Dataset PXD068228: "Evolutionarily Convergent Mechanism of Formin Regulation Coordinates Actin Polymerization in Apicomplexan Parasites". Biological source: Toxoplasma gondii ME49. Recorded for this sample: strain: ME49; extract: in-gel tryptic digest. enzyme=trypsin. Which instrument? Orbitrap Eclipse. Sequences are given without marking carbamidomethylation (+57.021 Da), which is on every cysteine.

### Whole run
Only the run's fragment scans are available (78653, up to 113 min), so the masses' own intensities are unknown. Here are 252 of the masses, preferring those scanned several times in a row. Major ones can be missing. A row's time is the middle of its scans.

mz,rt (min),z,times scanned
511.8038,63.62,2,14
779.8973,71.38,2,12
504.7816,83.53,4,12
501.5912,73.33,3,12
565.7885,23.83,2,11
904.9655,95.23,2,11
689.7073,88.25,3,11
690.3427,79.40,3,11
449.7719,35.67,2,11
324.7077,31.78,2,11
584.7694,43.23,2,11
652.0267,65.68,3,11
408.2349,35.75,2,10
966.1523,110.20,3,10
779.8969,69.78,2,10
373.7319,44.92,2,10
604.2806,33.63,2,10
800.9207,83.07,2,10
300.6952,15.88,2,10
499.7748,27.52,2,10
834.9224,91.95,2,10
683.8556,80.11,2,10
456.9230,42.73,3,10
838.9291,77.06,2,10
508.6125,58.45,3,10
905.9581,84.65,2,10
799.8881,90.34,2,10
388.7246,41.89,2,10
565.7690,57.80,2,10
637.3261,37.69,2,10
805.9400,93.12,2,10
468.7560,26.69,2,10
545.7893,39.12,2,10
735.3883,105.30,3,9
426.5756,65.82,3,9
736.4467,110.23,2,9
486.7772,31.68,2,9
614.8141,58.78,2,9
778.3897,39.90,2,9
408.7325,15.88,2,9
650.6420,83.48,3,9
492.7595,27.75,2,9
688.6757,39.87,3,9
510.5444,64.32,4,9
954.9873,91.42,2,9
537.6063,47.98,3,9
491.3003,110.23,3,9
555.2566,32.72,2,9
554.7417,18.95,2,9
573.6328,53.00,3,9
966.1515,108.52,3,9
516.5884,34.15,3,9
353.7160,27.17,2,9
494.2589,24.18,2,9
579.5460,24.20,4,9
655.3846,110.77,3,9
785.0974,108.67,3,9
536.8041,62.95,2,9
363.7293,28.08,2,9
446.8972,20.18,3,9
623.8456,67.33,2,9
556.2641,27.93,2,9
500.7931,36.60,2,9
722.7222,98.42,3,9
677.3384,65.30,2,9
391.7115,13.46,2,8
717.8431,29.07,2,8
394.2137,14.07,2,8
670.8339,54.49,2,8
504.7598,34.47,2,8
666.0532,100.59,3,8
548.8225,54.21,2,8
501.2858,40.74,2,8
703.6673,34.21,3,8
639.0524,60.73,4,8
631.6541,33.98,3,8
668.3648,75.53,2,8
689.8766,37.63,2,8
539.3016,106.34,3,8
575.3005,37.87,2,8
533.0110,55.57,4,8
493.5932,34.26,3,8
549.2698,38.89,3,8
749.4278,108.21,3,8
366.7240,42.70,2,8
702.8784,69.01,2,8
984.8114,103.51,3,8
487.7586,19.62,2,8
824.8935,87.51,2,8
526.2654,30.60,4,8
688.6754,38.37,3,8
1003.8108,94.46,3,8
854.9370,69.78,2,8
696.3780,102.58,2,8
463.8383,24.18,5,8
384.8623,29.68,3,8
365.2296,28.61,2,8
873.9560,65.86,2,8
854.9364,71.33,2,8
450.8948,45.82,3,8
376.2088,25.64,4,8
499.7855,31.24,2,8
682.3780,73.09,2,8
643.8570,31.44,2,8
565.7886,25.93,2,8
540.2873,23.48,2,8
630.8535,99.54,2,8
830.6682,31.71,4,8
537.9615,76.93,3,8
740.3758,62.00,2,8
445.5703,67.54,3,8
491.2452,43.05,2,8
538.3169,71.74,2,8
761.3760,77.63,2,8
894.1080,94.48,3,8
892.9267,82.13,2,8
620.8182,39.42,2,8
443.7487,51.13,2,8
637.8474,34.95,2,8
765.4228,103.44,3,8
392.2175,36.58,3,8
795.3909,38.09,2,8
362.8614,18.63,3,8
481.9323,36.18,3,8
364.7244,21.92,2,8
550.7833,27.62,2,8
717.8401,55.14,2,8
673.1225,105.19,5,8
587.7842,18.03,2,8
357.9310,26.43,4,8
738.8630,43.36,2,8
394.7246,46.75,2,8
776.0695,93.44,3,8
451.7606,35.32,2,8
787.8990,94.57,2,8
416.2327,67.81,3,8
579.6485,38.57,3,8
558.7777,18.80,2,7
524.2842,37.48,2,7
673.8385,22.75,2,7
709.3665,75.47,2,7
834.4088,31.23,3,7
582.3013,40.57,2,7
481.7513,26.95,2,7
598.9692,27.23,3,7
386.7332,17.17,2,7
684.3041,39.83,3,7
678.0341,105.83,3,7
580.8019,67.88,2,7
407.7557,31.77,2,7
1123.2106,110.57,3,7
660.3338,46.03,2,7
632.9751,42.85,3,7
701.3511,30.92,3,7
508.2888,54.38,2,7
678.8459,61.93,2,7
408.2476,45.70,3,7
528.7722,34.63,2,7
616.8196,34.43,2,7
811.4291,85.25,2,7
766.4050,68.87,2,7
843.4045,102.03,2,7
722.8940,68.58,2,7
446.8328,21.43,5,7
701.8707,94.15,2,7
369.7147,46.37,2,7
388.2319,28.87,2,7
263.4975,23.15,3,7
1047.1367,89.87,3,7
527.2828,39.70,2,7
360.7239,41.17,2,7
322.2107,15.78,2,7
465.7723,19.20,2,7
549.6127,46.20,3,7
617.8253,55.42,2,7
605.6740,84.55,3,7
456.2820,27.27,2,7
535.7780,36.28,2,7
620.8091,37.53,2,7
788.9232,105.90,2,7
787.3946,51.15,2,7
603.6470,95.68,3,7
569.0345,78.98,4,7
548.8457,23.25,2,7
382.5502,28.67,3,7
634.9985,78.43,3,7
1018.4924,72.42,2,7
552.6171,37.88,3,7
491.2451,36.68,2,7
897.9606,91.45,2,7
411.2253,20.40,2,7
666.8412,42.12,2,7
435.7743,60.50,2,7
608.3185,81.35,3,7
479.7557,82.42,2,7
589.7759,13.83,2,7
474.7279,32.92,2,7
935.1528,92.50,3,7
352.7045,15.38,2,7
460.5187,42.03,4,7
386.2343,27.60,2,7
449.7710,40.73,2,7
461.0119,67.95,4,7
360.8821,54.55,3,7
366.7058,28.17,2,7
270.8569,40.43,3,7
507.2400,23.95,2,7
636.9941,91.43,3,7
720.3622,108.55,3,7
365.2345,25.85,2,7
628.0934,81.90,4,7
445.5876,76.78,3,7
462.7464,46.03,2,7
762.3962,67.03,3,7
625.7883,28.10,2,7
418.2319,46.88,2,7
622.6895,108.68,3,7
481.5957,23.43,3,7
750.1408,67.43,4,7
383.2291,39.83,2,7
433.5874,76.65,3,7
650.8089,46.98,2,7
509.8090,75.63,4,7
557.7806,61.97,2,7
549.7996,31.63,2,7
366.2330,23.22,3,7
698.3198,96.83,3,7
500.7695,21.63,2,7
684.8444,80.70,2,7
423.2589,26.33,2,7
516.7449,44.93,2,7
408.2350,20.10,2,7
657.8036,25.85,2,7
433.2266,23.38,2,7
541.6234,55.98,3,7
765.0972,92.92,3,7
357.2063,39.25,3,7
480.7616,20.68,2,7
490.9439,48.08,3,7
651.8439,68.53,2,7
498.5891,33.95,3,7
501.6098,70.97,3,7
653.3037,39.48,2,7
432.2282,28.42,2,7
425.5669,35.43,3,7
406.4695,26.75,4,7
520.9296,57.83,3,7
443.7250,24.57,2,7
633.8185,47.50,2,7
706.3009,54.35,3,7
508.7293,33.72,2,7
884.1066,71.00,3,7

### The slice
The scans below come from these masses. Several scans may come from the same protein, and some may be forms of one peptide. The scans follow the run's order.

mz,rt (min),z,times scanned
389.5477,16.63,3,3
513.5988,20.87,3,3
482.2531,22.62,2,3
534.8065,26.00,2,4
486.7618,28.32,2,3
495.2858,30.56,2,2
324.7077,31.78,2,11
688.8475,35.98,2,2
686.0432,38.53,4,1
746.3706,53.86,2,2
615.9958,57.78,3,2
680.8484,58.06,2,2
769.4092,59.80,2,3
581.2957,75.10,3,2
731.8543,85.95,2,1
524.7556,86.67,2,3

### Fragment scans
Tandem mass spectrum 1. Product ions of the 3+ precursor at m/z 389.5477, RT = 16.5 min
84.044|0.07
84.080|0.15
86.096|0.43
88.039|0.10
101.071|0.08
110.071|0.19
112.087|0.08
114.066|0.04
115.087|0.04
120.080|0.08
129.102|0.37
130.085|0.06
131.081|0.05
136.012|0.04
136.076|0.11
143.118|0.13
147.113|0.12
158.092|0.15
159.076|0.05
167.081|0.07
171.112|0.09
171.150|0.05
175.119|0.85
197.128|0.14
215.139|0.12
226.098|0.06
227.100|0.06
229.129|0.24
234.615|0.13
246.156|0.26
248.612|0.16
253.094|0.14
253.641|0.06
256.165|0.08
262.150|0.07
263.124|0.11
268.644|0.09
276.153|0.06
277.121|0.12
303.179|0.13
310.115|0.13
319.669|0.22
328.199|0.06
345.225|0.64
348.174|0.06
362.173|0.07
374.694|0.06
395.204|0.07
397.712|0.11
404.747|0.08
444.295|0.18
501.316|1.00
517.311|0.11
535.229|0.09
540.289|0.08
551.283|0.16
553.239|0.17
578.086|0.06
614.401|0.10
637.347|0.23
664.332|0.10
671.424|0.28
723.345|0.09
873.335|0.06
Likeliest peptide: DKDHGLGVVAR
Estimated confidence: secure, 98%
Other contenders: none
From: WD domain, G-beta repeat-containing protein (TGME49_294250, A0A125YFJ0)
Annotated peaks: 84.080: imm(K-NH3), 86.096: imm(L/I), 88.039: a1, 110.071: imm(H), 112.087: imm(R-NH3), 143.118: int. GL-CO, 158.092: y1-NH3, 171.112: int. GL, 175.119: y1, 227.100: b2-NH3, 229.129: y2-NH3, 246.156: y2, 248.612: b4²⁺, 253.094: int. DH, 256.165: int. GVV, 277.121: b5²⁺, 310.115: int. DHG, 328.199: y3-NH3, 345.225: y3, 362.173: b7²⁺, 404.747: y8²⁺, 444.295: y4, 501.316: y5, 535.229: b5-H2O, 553.239: b5, 614.401: y6, 671.424: y7, 723.345: b7

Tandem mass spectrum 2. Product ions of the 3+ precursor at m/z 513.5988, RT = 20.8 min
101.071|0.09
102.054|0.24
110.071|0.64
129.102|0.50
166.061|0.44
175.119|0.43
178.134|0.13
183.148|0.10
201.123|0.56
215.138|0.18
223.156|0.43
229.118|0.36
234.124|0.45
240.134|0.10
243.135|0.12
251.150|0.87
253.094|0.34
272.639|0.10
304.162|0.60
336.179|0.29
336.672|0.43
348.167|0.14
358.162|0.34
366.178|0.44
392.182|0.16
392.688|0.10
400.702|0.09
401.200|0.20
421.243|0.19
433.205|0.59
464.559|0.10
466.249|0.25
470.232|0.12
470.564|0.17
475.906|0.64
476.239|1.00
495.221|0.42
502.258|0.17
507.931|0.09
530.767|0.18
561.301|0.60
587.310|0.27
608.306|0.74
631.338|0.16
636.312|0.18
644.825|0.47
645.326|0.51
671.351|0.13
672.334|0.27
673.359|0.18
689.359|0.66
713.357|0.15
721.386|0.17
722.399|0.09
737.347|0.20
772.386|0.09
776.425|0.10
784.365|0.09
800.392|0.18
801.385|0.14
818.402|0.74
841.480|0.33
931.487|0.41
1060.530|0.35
Likeliest peptide: LHDLEIEQKEER
Estimated confidence: secure, 99%
Other contenders: none
From: WD domain, G-beta repeat-containing protein (TGME49_294250, A0A125YFJ0)
Annotated peaks: 101.071: imm(Q), 102.054: imm(E), 110.071: imm(H), 175.119: y1, 201.123: int. DL-CO, 215.138: int. LE-CO, 223.156: a2, 229.118: int. DL, 240.134: b4²⁺, 243.135: int. LE, 251.150: b2, 253.094: int. HD, 272.639: y4-NH3²⁺, 304.162: y2, 336.179: y5-H2O²⁺, 336.672: y5-NH3²⁺, 348.167: b3-H2O, 358.162: int. DLE, 366.178: b3, 400.702: y6-H2O²⁺, 433.205: y3, 466.249: y7²⁺, 475.906: y11³⁺, 476.239: y11³⁺ M+1, 495.221: int. HDLE, 530.767: y8²⁺, 561.301: y4, 587.310: y9²⁺, 608.306: b5, 636.312: y10-NH3²⁺, 644.825: y10²⁺, 645.326: y10²⁺ M+1, 671.351: y5-H2O, 672.334: y5-NH3, 689.359: y5, 713.357: y11²⁺, 721.386: b6, 800.392: y6-H2O, 818.402: y6, 931.487: y7, 1060.530: y8

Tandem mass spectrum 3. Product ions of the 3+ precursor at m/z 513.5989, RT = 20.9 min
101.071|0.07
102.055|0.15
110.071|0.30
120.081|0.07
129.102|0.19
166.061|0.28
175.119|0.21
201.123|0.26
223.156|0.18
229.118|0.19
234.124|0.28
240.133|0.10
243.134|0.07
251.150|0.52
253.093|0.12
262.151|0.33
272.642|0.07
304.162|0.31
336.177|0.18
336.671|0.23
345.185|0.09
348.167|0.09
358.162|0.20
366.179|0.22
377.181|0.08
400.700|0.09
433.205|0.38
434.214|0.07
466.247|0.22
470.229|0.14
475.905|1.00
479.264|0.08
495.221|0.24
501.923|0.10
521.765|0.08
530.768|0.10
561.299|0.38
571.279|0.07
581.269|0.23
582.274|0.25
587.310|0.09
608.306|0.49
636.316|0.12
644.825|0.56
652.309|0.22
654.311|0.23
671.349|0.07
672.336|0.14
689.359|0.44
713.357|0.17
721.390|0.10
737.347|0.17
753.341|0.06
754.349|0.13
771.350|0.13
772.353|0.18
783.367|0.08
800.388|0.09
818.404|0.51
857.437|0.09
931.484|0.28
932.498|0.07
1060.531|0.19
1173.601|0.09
Same precursor as scan 2 and at about the same time. Recurring here: that scan's y7, y7²⁺, y8, y8²⁺, y9²⁺, y10²⁺, y11²⁺ and y11³⁺.
Likeliest peptide: LHDLEIEQKEER
Estimated confidence: secure, 99%
Other contenders: none
From: WD domain, G-beta repeat-containing protein (TGME49_294250, A0A125YFJ0)
Annotated peaks: 101.071: imm(Q), 102.055: imm(E), 110.071: imm(H), 175.119: y1, 201.123: int. DL-CO, 223.156: a2, 229.118: int. DL, 240.133: b4²⁺, 243.134: int. LE, 251.150: b2, 253.093: int. HD, 272.642: y4-NH3²⁺, 304.162: y2, 336.177: y5-H2O²⁺, 336.671: y5-NH3²⁺, 345.185: y5²⁺, 348.167: b3-H2O, 358.162: int. DLE, 366.179: b3, 400.700: y6-H2O²⁺, 433.205: y3, 466.247: y7²⁺, 475.905: y11³⁺, 479.264: b4, 495.221: int. HDLE, 521.765: y8-H2O²⁺, 530.768: y8²⁺, 561.299: y4, 587.310: y9²⁺, 608.306: b5, 636.316: y10-NH3²⁺, 644.825: y10²⁺, 671.349: y5-H2O, 672.336: y5-NH3, 689.359: y5, 713.357: y11²⁺, 721.390: b6, 800.388: y6-H2O, 818.404: y6, 931.484: y7, 1060.531: y8, 1173.601: y9

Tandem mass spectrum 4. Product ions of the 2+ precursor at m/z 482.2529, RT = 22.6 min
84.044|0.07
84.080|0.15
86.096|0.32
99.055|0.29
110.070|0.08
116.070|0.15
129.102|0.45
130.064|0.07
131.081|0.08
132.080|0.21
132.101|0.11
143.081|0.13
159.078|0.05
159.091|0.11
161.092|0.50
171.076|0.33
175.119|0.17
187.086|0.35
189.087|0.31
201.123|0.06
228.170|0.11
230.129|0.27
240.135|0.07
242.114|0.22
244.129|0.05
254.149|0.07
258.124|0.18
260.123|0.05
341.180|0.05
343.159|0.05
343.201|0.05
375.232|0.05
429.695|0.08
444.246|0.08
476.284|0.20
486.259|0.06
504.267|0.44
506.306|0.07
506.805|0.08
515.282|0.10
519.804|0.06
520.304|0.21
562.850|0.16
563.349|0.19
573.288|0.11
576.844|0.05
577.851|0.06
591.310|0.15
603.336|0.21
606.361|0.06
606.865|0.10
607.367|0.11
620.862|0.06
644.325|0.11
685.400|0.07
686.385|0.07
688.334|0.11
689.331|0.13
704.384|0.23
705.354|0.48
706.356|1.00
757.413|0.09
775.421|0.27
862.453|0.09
Likeliest peptide: TSATVKDEL
Estimated confidence: secure, 99%
Other contenders: none
From: WD domain, G-beta repeat-containing protein (TGME49_294250, A0A125YFJ0)
Annotated peaks: 84.044: imm(E-H2O), 84.080: imm(K-NH3), 86.096: imm(L/I), 132.101: y1, 161.092: a2, 171.076: b2-H2O, 189.087: b2, 242.114: b3-H2O, 260.123: b3, 343.159: b4-H2O, 343.201: int. VKD, 444.246: int. TVKD, 486.259: y4-H2O, 504.267: y4, 603.336: y5, 704.384: y6, 757.413: y7-H2O, 775.421: y7, 862.453: y8
Likely also present: AWNDTTVR (2+), giving 175.119: y1, 258.124: b2, 375.232: y3, 476.284: y4, 591.310: y5, 705.354: y6

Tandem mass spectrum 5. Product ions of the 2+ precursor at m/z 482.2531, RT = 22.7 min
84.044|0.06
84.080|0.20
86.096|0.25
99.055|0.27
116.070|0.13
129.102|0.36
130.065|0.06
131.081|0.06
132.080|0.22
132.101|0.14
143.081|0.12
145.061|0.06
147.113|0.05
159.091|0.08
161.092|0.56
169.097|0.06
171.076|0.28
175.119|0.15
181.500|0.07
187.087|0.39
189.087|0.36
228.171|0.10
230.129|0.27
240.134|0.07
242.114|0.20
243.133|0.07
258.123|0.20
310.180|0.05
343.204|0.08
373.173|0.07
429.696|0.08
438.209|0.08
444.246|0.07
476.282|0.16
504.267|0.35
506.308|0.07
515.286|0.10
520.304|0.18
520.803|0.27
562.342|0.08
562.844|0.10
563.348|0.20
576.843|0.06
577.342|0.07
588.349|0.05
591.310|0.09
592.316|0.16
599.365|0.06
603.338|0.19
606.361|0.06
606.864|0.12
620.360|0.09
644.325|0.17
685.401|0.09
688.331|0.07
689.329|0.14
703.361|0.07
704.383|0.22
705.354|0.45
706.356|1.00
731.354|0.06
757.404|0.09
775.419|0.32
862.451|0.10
The same precursor as scan 4 and at about the same time. Shared peaks include scan 4's b2, y1, y4, y5, y6, y7 and y8.
Likeliest peptide: TSATVKDEL
Estimated confidence: secure, 99%
Other contenders: none
From: WD domain, G-beta repeat-containing protein (TGME49_294250, A0A125YFJ0)
Annotated peaks: 84.044: imm(E-H2O), 84.080: imm(K-NH3), 86.096: imm(L/I), 132.101: y1, 161.092: a2, 171.076: b2-H2O, 189.087: b2, 242.114: b3-H2O, 243.133: y2-H2O, 373.173: int. KDE, 444.246: int. TVKD, 504.267: y4, 603.338: y5, 703.361: b7, 704.383: y6, 757.404: y7-H2O, 775.419: y7, 862.451: y8

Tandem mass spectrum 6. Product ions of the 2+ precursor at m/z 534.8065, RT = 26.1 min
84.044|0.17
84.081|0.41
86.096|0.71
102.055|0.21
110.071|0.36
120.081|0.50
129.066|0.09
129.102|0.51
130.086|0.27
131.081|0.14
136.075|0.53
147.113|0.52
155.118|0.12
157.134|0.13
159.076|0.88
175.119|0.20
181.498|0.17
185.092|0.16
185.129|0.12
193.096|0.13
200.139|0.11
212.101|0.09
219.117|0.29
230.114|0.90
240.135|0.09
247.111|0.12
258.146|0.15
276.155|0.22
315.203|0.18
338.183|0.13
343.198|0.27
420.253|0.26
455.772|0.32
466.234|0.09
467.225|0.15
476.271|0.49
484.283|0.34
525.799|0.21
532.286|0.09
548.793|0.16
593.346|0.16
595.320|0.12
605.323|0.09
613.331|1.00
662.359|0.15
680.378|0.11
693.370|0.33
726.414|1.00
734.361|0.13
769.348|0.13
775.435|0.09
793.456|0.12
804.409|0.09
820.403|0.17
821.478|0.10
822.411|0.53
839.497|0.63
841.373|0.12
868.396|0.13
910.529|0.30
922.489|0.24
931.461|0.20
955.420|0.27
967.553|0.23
Likeliest peptide: TGALLHSIEK
Estimated confidence: secure, 99%
Other contenders: none
From: WD domain, G-beta repeat-containing protein (TGME49_294250, A0A125YFJ0)
Annotated peaks: 84.044: imm(E-H2O), 84.081: imm(K-NH3), 86.096: imm(L/I), 102.055: imm(E), 110.071: imm(H), 129.066: int. GA, 129.102: y1-H2O, 130.086: y1-NH3, 131.081: a2, 147.113: y1, 157.134: int. AL-CO, 159.076: b2, 185.129: int. AL, 212.101: b3-H2O, 230.114: b3, 258.146: y2-H2O, 276.155: y2, 315.203: a4, 338.183: int. LHS, 343.198: b4, 420.253: y7²⁺, 455.772: y8²⁺, 467.225: int. HSIE, 476.271: y4, 484.283: y9²⁺, 525.799: precursor-H2O²⁺, 593.346: b6, 595.320: y5-H2O, 613.331: y5, 662.359: b7-H2O, 680.378: b7, 726.414: y6, 793.456: b8, 839.497: y7, 910.529: y8, 922.489: b9, 967.553: y9

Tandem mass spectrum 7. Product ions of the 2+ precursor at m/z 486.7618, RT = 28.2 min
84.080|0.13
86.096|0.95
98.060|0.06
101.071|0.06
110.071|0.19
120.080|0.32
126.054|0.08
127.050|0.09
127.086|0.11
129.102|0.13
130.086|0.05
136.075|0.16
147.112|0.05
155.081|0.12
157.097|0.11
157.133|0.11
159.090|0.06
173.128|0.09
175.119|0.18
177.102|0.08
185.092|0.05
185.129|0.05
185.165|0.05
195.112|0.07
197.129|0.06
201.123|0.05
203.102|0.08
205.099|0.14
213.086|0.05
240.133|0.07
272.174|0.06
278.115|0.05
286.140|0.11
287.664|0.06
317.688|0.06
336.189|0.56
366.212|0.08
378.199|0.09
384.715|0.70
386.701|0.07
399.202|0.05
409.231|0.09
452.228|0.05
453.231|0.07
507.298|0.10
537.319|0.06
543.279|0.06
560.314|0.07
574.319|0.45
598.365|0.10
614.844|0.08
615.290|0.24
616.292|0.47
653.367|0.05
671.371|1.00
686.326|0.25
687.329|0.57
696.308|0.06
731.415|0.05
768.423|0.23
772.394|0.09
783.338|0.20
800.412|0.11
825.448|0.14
Likeliest peptide: FGPPPVSSGK
Estimated confidence: secure, 99%
Other contenders: none
From: WD domain, G-beta repeat-containing protein (TGME49_294250, A0A125YFJ0)
Annotated peaks: 84.080: imm(K-NH3), 120.080: imm(F), 129.102: y1-H2O, 130.086: y1-NH3, 147.112: y1, 177.102: a2, 205.099: b2, 287.664: y6²⁺, 336.189: y7²⁺, 378.199: y4, 384.715: y8²⁺, 399.202: b4, 574.319: y6, 653.367: y7-H2O, 671.371: y7, 768.423: y8, 825.448: y9

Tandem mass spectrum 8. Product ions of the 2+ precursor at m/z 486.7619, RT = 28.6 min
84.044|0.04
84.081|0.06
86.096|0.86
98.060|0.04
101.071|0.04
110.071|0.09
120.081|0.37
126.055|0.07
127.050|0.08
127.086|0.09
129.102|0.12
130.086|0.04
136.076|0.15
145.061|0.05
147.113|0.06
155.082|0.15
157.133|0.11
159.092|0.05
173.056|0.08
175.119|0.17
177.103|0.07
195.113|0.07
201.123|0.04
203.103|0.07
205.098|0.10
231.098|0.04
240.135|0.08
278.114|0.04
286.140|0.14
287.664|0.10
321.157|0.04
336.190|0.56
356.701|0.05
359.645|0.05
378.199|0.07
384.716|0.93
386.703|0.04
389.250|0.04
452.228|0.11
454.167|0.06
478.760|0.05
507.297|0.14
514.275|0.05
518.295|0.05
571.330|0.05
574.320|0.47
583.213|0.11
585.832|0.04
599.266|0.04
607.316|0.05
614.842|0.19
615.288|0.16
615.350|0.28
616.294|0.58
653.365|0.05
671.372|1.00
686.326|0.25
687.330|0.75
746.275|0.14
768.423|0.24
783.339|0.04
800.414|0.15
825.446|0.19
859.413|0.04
The same precursor as scan 7 and at about the same time. Recurring here: that scan's y4, y6, y6²⁺, y7, y7²⁺, y8, y8²⁺ and y9.
Likeliest peptide: FGPPPVSSGK
Estimated confidence: secure, 99%
Other contenders: none
From: WD domain, G-beta repeat-containing protein (TGME49_294250, A0A125YFJ0)
Annotated peaks: 84.081: imm(K-NH3), 120.081: imm(F), 127.050: int. SG-H2O, 127.086: int. GP-CO, 129.102: y1-H2O, 130.086: y1-NH3, 145.061: int. SG, 147.113: y1, 155.082: int. GP, 177.103: a2, 195.113: int. PP, 205.098: b2, 287.664: y6²⁺, 336.190: y7²⁺, 378.199: y4, 384.716: y8²⁺, 574.320: y6, 653.365: y7-H2O, 671.372: y7, 768.423: y8, 825.446: y9

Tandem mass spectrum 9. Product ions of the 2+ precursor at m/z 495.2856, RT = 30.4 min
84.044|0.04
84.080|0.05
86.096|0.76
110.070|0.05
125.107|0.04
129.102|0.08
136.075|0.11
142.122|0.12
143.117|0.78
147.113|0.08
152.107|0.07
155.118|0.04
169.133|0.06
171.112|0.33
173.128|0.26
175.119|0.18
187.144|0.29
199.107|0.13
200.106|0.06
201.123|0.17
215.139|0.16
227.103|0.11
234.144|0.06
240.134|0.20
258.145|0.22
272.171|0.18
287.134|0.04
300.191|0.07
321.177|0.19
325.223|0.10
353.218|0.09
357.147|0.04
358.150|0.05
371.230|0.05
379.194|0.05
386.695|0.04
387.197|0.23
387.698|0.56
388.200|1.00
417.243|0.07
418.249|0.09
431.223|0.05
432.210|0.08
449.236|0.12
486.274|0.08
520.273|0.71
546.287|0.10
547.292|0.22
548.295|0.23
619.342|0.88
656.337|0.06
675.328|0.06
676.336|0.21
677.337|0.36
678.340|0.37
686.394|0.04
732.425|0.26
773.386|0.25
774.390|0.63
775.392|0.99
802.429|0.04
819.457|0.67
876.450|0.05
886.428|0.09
Likeliest peptide: GLSLVAQSSK
Estimated confidence: secure, 99%
Other contenders: none
From: WD domain, G-beta repeat-containing protein (TGME49_294250, A0A125YFJ0)
Annotated peaks: 84.044: imm(Q-NH3), 84.080: imm(K-NH3), 86.096: imm(L/I), 129.102: y1-H2O, 143.117: a2, 147.113: y1, 171.112: b2, 173.128: int. LS-CO, 201.123: int. LS, 234.144: y2, 240.134: b3-H2O, 258.145: b3, 287.134: int. AQS, 300.191: int. SLV, 321.177: y3, 353.218: b4-H2O, 371.230: b4, 431.223: y4-H2O, 432.210: y4-NH3, 449.236: y4, 486.274: precursor-H2O²⁺, 520.273: y5, 619.342: y6, 732.425: y7, 802.429: y8-NH3, 819.457: y8

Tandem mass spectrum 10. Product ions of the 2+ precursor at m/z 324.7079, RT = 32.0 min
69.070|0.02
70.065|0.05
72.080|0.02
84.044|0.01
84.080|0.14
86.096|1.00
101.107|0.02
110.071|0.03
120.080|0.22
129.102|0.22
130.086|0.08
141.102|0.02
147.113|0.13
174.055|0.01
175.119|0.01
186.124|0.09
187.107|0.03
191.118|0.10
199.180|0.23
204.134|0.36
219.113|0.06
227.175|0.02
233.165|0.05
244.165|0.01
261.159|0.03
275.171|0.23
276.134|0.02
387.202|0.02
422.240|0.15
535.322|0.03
Likeliest peptide: no peptide assigned

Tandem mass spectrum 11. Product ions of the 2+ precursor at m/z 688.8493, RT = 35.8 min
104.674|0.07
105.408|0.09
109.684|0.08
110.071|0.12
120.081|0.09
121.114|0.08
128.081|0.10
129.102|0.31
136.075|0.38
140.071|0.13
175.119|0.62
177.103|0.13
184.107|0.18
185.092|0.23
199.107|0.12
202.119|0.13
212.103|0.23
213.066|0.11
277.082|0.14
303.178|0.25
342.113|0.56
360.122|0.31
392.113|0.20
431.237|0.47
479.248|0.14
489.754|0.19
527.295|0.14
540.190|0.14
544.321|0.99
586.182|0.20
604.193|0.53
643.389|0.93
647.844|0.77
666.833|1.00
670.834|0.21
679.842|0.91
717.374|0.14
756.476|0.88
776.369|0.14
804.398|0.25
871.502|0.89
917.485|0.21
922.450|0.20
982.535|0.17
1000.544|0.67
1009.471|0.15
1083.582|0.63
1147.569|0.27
Likeliest peptide: QTM(ox)EDLVIQQR
Estimated confidence: secure, 99%
Other contenders: none
From: WD domain, G-beta repeat-containing protein (TGME49_294250, A0A125YFJ0)
Annotated peaks: 175.119: y1, 202.119: a2, 212.103: b2-H2O, 303.178: y2, 360.122: b3-NH3, 392.113: int. M(ox)ED, 431.237: y3, 527.295: y4-NH3, 544.321: y4, 604.193: b5-NH3, 643.389: y5, 679.842: precursor-H2O²⁺, 756.476: y6, 871.502: y7, 982.535: y8-H2O, 1000.544: y8, 1083.582: y9-CH4SO

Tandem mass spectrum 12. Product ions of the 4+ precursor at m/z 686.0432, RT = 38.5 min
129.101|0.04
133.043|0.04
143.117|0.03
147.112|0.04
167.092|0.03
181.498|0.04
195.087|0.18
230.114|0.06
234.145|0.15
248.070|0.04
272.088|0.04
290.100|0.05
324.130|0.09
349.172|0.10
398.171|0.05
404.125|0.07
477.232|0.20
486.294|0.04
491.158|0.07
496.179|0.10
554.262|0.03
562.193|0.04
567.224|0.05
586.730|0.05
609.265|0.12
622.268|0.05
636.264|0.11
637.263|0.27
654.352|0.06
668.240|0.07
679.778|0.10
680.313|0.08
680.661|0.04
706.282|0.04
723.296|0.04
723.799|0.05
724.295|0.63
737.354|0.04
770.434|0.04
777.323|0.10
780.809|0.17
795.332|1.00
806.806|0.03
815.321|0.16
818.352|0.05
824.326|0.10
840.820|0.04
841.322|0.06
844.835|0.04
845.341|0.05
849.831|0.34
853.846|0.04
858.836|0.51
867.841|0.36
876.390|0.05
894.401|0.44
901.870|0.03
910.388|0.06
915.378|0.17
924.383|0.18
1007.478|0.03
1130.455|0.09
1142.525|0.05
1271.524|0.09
Likeliest peptide: GHEGDIKDCCVSSDSSLVASCGADSK
Estimated confidence: secure, 99%
Other contenders: none
From: WD domain, G-beta repeat-containing protein (TGME49_294250, A0A125YFJ0)
Annotated peaks: 129.101: y1-H2O, 133.043: imm(C(cam)), 147.112: y1, 167.092: a2, 195.087: b2, 230.114: y5-H2O²⁺, 234.145: y2, 248.070: int. SC, 272.088: int. SSD-H2O, 290.100: int. SSD, 324.130: b3, 349.172: y3, 398.171: y8²⁺, 404.125: int. CGAD, 477.232: y5, 496.179: b5, 586.730: b10²⁺, 609.265: b6, 636.264: b11²⁺, 637.263: y6, 679.778: b12²⁺, 706.282: y7-H2O, 723.296: b13²⁺, 723.799: b13²⁺ M+1, 724.295: y7, 737.354: b7, 777.323: y8-H2O, 780.809: b14²⁺, 795.332: y8, 815.321: b15-H2O²⁺, 824.326: b15²⁺, 858.836: b16-H2O²⁺, 867.841: b16²⁺, 876.390: y9-H2O, 894.401: y9, 915.378: b17-H2O²⁺, 924.383: b17²⁺, 1007.478: y10, 1271.524: b11

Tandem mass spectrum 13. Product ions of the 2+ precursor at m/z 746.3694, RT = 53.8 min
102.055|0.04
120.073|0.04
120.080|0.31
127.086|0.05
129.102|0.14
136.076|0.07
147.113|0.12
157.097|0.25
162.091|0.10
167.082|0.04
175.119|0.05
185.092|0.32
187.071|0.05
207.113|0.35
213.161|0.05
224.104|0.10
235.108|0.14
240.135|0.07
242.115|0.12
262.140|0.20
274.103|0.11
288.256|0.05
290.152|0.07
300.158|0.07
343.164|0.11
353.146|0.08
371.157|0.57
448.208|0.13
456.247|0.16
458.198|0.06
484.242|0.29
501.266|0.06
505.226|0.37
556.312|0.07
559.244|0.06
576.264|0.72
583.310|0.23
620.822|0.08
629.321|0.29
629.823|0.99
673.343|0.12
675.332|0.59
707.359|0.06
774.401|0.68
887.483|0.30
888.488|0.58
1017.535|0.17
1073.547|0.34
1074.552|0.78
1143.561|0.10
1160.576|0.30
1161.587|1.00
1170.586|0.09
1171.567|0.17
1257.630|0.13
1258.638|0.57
Likeliest peptide: FSPSGEIVVAGGEDK
Estimated confidence: secure, 99%
Other contenders: none
From: WD domain, G-beta repeat-containing protein (TGME49_294250, A0A125YFJ0)
Annotated peaks: 102.055: imm(E), 120.080: imm(F), 129.102: y1-H2O, 147.113: y1, 207.113: a2, 224.104: int. PSG-H2O, 235.108: b2, 242.115: int. PSG, 262.140: y2, 274.103: int. SGE, 300.158: int. GEI, 371.157: int. PSGE, 448.208: y4, 484.242: int. PSGEI, 505.226: y5, 576.264: y6, 583.310: int. PSGEIV, 629.321: y13²⁺, 675.332: y7, 774.401: y8, 887.483: y9, 1073.547: y11, 1143.561: y12-NH3, 1160.576: y12, 1257.630: y13

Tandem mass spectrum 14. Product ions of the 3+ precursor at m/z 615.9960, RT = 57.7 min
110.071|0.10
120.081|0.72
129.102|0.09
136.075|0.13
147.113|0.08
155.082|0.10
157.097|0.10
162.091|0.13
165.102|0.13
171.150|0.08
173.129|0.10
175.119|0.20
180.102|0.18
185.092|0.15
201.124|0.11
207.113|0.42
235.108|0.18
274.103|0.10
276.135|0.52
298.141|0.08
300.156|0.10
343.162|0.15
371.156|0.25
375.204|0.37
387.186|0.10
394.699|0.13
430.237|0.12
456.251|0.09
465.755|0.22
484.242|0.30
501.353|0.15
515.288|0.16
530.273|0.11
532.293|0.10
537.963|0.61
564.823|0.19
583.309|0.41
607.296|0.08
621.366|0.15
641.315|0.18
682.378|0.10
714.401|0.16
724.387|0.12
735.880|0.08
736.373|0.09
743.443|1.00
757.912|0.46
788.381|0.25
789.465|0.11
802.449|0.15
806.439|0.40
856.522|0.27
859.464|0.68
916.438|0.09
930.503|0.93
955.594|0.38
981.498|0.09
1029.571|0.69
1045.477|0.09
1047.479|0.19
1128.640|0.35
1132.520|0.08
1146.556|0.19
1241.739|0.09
Relative to scan 13, this peptide measures about 354.24 Da heavier. Recurring here: that scan's b2. Shifted by that mass: that scan's y1 to 501.353 (y4 here), y4 to 802.449 (y7 here), y5 to 859.464 (y8 here), y6 to 930.503 (y9 here), y7 to 1029.571 (y10 here).
Likeliest peptide: FSPSGEIVVAGGEDKVVR
Estimated confidence: secure, 99%
Other contenders: none
From: WD domain, G-beta repeat-containing protein (TGME49_294250, A0A125YFJ0)
Annotated peaks: 120.081: imm(F), 157.097: int. SP-CO, 175.119: y1, 185.092: int. SP, 207.113: a2, 235.108: b2, 274.103: int. SGE, 300.156: int. GEI, 371.156: int. PSGE, 387.186: int. SGEI, 430.237: y8²⁺, 465.755: y9²⁺, 484.242: int. PSGEI, 501.353: y4, 515.288: y10²⁺, 537.963: y16³⁺, 564.823: y11²⁺, 583.309: int. PSGEIV, 621.366: y12²⁺, 714.401: y14²⁺, 757.912: y15²⁺, 802.449: y7, 806.439: y16²⁺, 859.464: y8, 930.503: y9, 1029.571: y10, 1128.640: y11, 1241.739: y12

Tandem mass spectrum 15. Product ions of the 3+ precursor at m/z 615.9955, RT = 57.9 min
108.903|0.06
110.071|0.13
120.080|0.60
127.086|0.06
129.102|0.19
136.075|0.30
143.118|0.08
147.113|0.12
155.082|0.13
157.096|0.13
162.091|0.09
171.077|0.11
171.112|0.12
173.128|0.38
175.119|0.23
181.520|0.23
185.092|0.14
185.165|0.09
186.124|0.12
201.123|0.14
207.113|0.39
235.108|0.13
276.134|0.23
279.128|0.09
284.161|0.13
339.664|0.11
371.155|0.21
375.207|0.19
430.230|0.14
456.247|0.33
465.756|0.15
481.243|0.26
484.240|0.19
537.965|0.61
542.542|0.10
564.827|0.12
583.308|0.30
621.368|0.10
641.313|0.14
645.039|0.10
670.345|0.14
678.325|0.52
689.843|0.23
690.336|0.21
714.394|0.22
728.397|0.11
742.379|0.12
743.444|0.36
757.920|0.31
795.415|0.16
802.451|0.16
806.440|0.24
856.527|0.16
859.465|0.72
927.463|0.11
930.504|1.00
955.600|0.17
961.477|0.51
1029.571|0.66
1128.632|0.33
Same precursor as scan 14 and at about the same time. Recurring here: scan 14's y10, y11, y11²⁺, y12²⁺, y14²⁺, y15²⁺, y16²⁺ and y16³⁺.
Likeliest peptide: FSPSGEIVVAGGEDKVVR
Estimated confidence: secure, 99%
Other contenders: none
From: WD domain, G-beta repeat-containing protein (TGME49_294250, A0A125YFJ0)
Annotated peaks: 120.080: imm(F), 143.118: int. VA-CO, 157.096: int. SP-CO, 171.112: int. VA, 175.119: y1, 185.092: int. SP, 207.113: a2, 235.108: b2, 371.155: int. PSGE, 430.230: y8²⁺, 465.756: y9²⁺, 484.240: int. PSGEI, 537.965: y16³⁺, 564.827: y11²⁺, 583.308: int. PSGEIV, 621.368: y12²⁺, 714.394: y14²⁺, 728.397: y6-NH3, 757.920: y15²⁺, 802.451: y7, 806.440: y16²⁺, 859.465: y8, 930.504: y9, 1029.571: y10, 1128.632: y11

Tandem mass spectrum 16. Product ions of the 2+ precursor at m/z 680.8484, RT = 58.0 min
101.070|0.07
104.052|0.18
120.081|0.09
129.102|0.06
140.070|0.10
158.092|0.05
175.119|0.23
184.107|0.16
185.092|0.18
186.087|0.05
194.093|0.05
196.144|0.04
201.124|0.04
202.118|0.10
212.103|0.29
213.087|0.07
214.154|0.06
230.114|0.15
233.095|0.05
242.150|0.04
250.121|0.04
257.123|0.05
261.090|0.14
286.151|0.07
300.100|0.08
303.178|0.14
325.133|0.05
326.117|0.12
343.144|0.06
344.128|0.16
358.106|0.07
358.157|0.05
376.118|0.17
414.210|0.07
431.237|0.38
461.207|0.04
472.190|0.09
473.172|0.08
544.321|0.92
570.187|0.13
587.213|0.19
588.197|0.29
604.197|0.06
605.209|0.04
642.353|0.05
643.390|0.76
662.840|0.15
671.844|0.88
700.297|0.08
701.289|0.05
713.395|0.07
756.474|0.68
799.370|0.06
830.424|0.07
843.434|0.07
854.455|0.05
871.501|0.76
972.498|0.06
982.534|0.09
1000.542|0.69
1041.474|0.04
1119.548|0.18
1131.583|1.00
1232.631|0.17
Compared with scan 11, the neutral mass is about 16.00 Da lighter. Shared peaks include that scan's y1, y2, y3, y4, y5, y6, y7 and y8.
Likeliest peptide: QTMEDLVIQQR
Estimated confidence: secure, 99%
Other contenders: none
From: WD domain, G-beta repeat-containing protein (TGME49_294250, A0A125YFJ0)
Annotated peaks: 101.070: a1, 104.052: imm(M), 158.092: y1-NH3, 175.119: y1, 202.118: a2, 212.103: b2-H2O, 213.087: b2-NH3, 214.154: int. IQ-CO, 230.114: b2, 233.095: int. TM, 242.150: int. IQ, 257.123: int. QQ, 261.090: int. ME, 286.151: y2-NH3, 303.178: y2, 343.144: b3-H2O, 344.128: b3-NH3, 358.106: int. MED-H2O, 376.118: int. MED, 414.210: y3-NH3, 431.237: y3, 472.190: b4-H2O, 473.172: b4-NH3, 544.321: y4, 587.213: b5-H2O, 588.197: b5-NH3, 643.390: y5, 671.844: precursor-H2O²⁺, 700.297: b6-H2O, 756.474: y6, 799.370: b7-H2O, 871.501: y7, 982.534: y8-H2O, 1000.542: y8, 1131.583: y9, 1232.631: y10

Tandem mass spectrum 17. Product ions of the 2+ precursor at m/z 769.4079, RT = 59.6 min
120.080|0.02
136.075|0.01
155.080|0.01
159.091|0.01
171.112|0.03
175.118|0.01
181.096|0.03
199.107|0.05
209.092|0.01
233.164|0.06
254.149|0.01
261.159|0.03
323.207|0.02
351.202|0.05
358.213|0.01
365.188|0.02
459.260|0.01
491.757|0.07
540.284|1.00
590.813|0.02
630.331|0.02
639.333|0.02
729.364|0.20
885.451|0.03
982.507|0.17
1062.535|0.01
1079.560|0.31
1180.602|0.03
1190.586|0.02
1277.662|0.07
Likeliest peptide: FLPTPPGVPANSGQR
Estimated confidence: secure, 99%
Other contenders: none
From: WD domain, G-beta repeat-containing protein (TGME49_294250, A0A125YFJ0)
Annotated peaks: 120.080: imm(F), 155.080: int. PG, 171.112: int. PT-CO, 175.118: y1, 181.096: int. PT-H2O, 199.107: int. PT, 233.164: a2, 254.149: int. PGV, 261.159: b2, 351.202: int. PPGV, 358.213: b3, 365.188: y7²⁺, 459.260: b4, 491.757: y10²⁺, 540.284: y11²⁺, 590.813: y12²⁺, 630.331: y13-H2O²⁺, 639.333: y13²⁺, 729.364: y7, 885.451: y9, 982.507: y10, 1062.535: y11-NH3, 1079.560: y11, 1180.602: y12, 1277.662: y13

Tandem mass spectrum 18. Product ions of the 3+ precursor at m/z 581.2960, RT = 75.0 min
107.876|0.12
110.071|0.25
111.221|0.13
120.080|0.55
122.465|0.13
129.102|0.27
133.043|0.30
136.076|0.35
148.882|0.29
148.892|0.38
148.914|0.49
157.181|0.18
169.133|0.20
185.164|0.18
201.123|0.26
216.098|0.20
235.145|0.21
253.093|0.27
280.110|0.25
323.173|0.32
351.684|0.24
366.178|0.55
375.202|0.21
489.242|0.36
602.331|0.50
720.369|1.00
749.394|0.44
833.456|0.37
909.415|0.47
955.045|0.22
Likeliest peptide: HDLPVTGLCFLNNNK
Estimated confidence: secure, 99%
Other contenders: none
From: WD domain, G-beta repeat-containing protein (TGME49_294250, A0A125YFJ0)
Annotated peaks: 110.071: imm(H), 120.080: imm(F), 129.102: y1-H2O, 133.043: imm(C(cam)), 201.123: int. VT, 253.093: b2, 323.173: b6-H2O²⁺, 351.684: b7-H2O²⁺, 366.178: b3, 375.202: y3, 489.242: y4, 602.331: y5, 720.369: b7, 749.394: y6, 833.456: b8, 909.415: y7

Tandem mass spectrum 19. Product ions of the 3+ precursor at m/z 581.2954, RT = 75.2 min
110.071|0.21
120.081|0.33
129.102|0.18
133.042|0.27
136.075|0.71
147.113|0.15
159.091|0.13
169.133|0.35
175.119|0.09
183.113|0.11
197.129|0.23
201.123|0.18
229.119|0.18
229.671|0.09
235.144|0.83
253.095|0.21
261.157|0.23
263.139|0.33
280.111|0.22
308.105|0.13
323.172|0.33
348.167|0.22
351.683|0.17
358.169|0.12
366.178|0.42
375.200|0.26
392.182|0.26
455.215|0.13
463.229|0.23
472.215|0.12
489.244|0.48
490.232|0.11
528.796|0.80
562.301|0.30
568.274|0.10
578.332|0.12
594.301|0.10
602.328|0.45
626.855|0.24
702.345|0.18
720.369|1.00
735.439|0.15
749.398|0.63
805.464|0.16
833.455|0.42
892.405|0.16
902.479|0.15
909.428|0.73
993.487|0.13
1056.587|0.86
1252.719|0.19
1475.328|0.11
Same precursor as scan 18 and at about the same time. The peaks in common include that scan's b3, b7, b8, y3, y4, y5, y6 and y7.
Likeliest peptide: HDLPVTGLCFLNNNK
Estimated confidence: secure, 99%
Other contenders: none
From: WD domain, G-beta repeat-containing protein (TGME49_294250, A0A125YFJ0)
Annotated peaks: 110.071: imm(H), 120.081: imm(F), 129.102: y1-H2O, 133.042: imm(C(cam)), 147.113: y1, 169.133: int. PV-CO, 183.113: int. VT-H2O, 197.129: int. PV, 201.123: int. VT, 229.119: int. DL, 253.095: b2, 261.157: y2, 280.111: int. CF-CO, 308.105: int. CF, 323.172: b6-H2O²⁺, 348.167: b3-H2O, 351.683: b7-H2O²⁺, 358.169: y3-NH3, 366.178: b3, 375.200: y3, 455.215: y7²⁺, 463.229: b4, 472.215: y4-NH3, 489.244: y4, 562.301: b5, 602.328: y5, 720.369: b7, 749.398: y6, 805.464: a8, 833.455: b8, 892.405: y7-NH3, 909.428: y7, 993.487: b9

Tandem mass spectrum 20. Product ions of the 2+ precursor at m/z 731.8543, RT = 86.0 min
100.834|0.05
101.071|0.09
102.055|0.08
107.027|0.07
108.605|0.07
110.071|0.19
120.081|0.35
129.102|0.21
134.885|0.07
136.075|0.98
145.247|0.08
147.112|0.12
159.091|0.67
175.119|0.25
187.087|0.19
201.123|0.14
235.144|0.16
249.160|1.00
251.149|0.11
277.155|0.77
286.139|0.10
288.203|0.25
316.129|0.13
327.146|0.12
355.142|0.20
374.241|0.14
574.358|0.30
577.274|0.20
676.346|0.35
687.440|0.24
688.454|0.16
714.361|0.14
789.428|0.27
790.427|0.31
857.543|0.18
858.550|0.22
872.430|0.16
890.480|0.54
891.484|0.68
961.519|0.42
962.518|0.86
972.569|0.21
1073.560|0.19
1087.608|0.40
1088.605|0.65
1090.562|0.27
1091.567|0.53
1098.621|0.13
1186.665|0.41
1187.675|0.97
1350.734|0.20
Likeliest peptide: EGWEATLVCELR
Estimated confidence: secure, 99%
Other contenders: none
From: WD domain, G-beta repeat-containing protein (TGME49_294250, A0A125YFJ0)
Annotated peaks: 102.055: a1, 159.091: imm(W), 175.119: y1, 288.203: y2, 355.142: b3-H2O, 577.274: y4, 676.346: y5, 789.428: y6, 890.480: y7, 961.519: y8, 1090.562: y9

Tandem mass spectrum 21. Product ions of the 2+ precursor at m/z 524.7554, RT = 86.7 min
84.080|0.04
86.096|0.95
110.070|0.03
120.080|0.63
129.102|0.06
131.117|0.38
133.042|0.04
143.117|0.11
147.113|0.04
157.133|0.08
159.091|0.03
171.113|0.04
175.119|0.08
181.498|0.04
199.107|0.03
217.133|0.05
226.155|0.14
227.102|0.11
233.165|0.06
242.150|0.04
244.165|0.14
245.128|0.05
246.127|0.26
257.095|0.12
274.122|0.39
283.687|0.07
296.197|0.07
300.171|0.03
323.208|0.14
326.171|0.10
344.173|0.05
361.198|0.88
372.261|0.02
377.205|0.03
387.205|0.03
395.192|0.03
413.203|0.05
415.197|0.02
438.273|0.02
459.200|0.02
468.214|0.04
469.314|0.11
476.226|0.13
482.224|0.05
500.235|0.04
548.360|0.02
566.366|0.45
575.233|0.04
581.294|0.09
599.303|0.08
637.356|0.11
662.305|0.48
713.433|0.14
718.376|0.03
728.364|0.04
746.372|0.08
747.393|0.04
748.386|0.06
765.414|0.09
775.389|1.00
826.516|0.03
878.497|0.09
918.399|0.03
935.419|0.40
Likeliest peptide: LCLWDWR
Estimated confidence: secure, 99%
Other contenders: none
From: WD domain, G-beta repeat-containing protein (TGME49_294250, A0A125YFJ0)
Annotated peaks: 86.096: imm(L/I), 133.042: imm(C(cam)), 159.091: imm(W), 175.119: y1, 246.127: a2, 274.122: b2, 300.171: int. LW, 344.173: y2-NH3, 361.198: y2, 387.205: b3, 415.197: int. LWD, 459.200: y3-NH3, 468.214: y6²⁺, 476.226: y3, 662.305: y4, 775.389: y5, 918.399: y6-NH3, 935.419: y6
Likely also present: GLLQLFTEK (2+), giving 147.113: y1, 171.113: b2, 377.205: y3, 637.356: y5, 765.414: y6, 878.497: y7

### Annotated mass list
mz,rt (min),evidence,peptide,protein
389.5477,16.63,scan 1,DKDHGLGVVAR,"WD domain, G-beta repeat-containing protein (A0A125YFJ0)"
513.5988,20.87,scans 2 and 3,LHDLEIEQKEER,"WD domain, G-beta repeat-containing protein (A0A125YFJ0)"
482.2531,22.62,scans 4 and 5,TSATVKDEL,"WD domain, G-beta repeat-containing protein (A0A125YFJ0)"
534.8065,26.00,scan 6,TGALLHSIEK,"WD domain, G-beta repeat-containing protein (A0A125YFJ0)"
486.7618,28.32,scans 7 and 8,FGPPPVSSGK,"WD domain, G-beta repeat-containing protein (A0A125YFJ0)"
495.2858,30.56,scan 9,GLSLVAQSSK,"WD domain, G-beta repeat-containing protein (A0A125YFJ0)"
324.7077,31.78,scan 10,no label,-
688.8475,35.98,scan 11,QTM(ox)EDLVIQQR,"WD domain, G-beta repeat-containing protein (A0A125YFJ0)"
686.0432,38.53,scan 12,GHEGDIKDCCVSSDSSLVASCGADSK,"WD domain, G-beta repeat-containing protein (A0A125YFJ0)"
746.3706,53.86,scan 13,FSPSGEIVVAGGEDK,"WD domain, G-beta repeat-containing protein (A0A125YFJ0)"
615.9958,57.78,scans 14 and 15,FSPSGEIVVAGGEDKVVR,"WD domain, G-beta repeat-containing protein (A0A125YFJ0)"
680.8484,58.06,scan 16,QTMEDLVIQQR,"WD domain, G-beta repeat-containing protein (A0A125YFJ0)"
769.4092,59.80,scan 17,FLPTPPGVPANSGQR,"WD domain, G-beta repeat-containing protein (A0A125YFJ0)"
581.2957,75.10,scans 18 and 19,HDLPVTGLCFLNNNK,"WD domain, G-beta repeat-containing protein (A0A125YFJ0)"
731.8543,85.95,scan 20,EGWEATLVCELR,"WD domain, G-beta repeat-containing protein (A0A125YFJ0)"
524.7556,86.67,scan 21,LCLWDWR,"WD domain, G-beta repeat-containing protein (A0A125YFJ0)"

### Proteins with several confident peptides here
- Scans 1, 2, 3, 4, 5, 6, 7, 8, 9, 11, 12, 13, 14, 15, 16, 17, 18, 19, 20 and 21: 14 peptides of WD domain, G-beta repeat-containing protein (TGME49_294250, A0A125YFJ0). These scans cover residues 89-109, 118-135, 157-211, 228-242, 346-370, 448-470 and 510-518 of its 518 residues.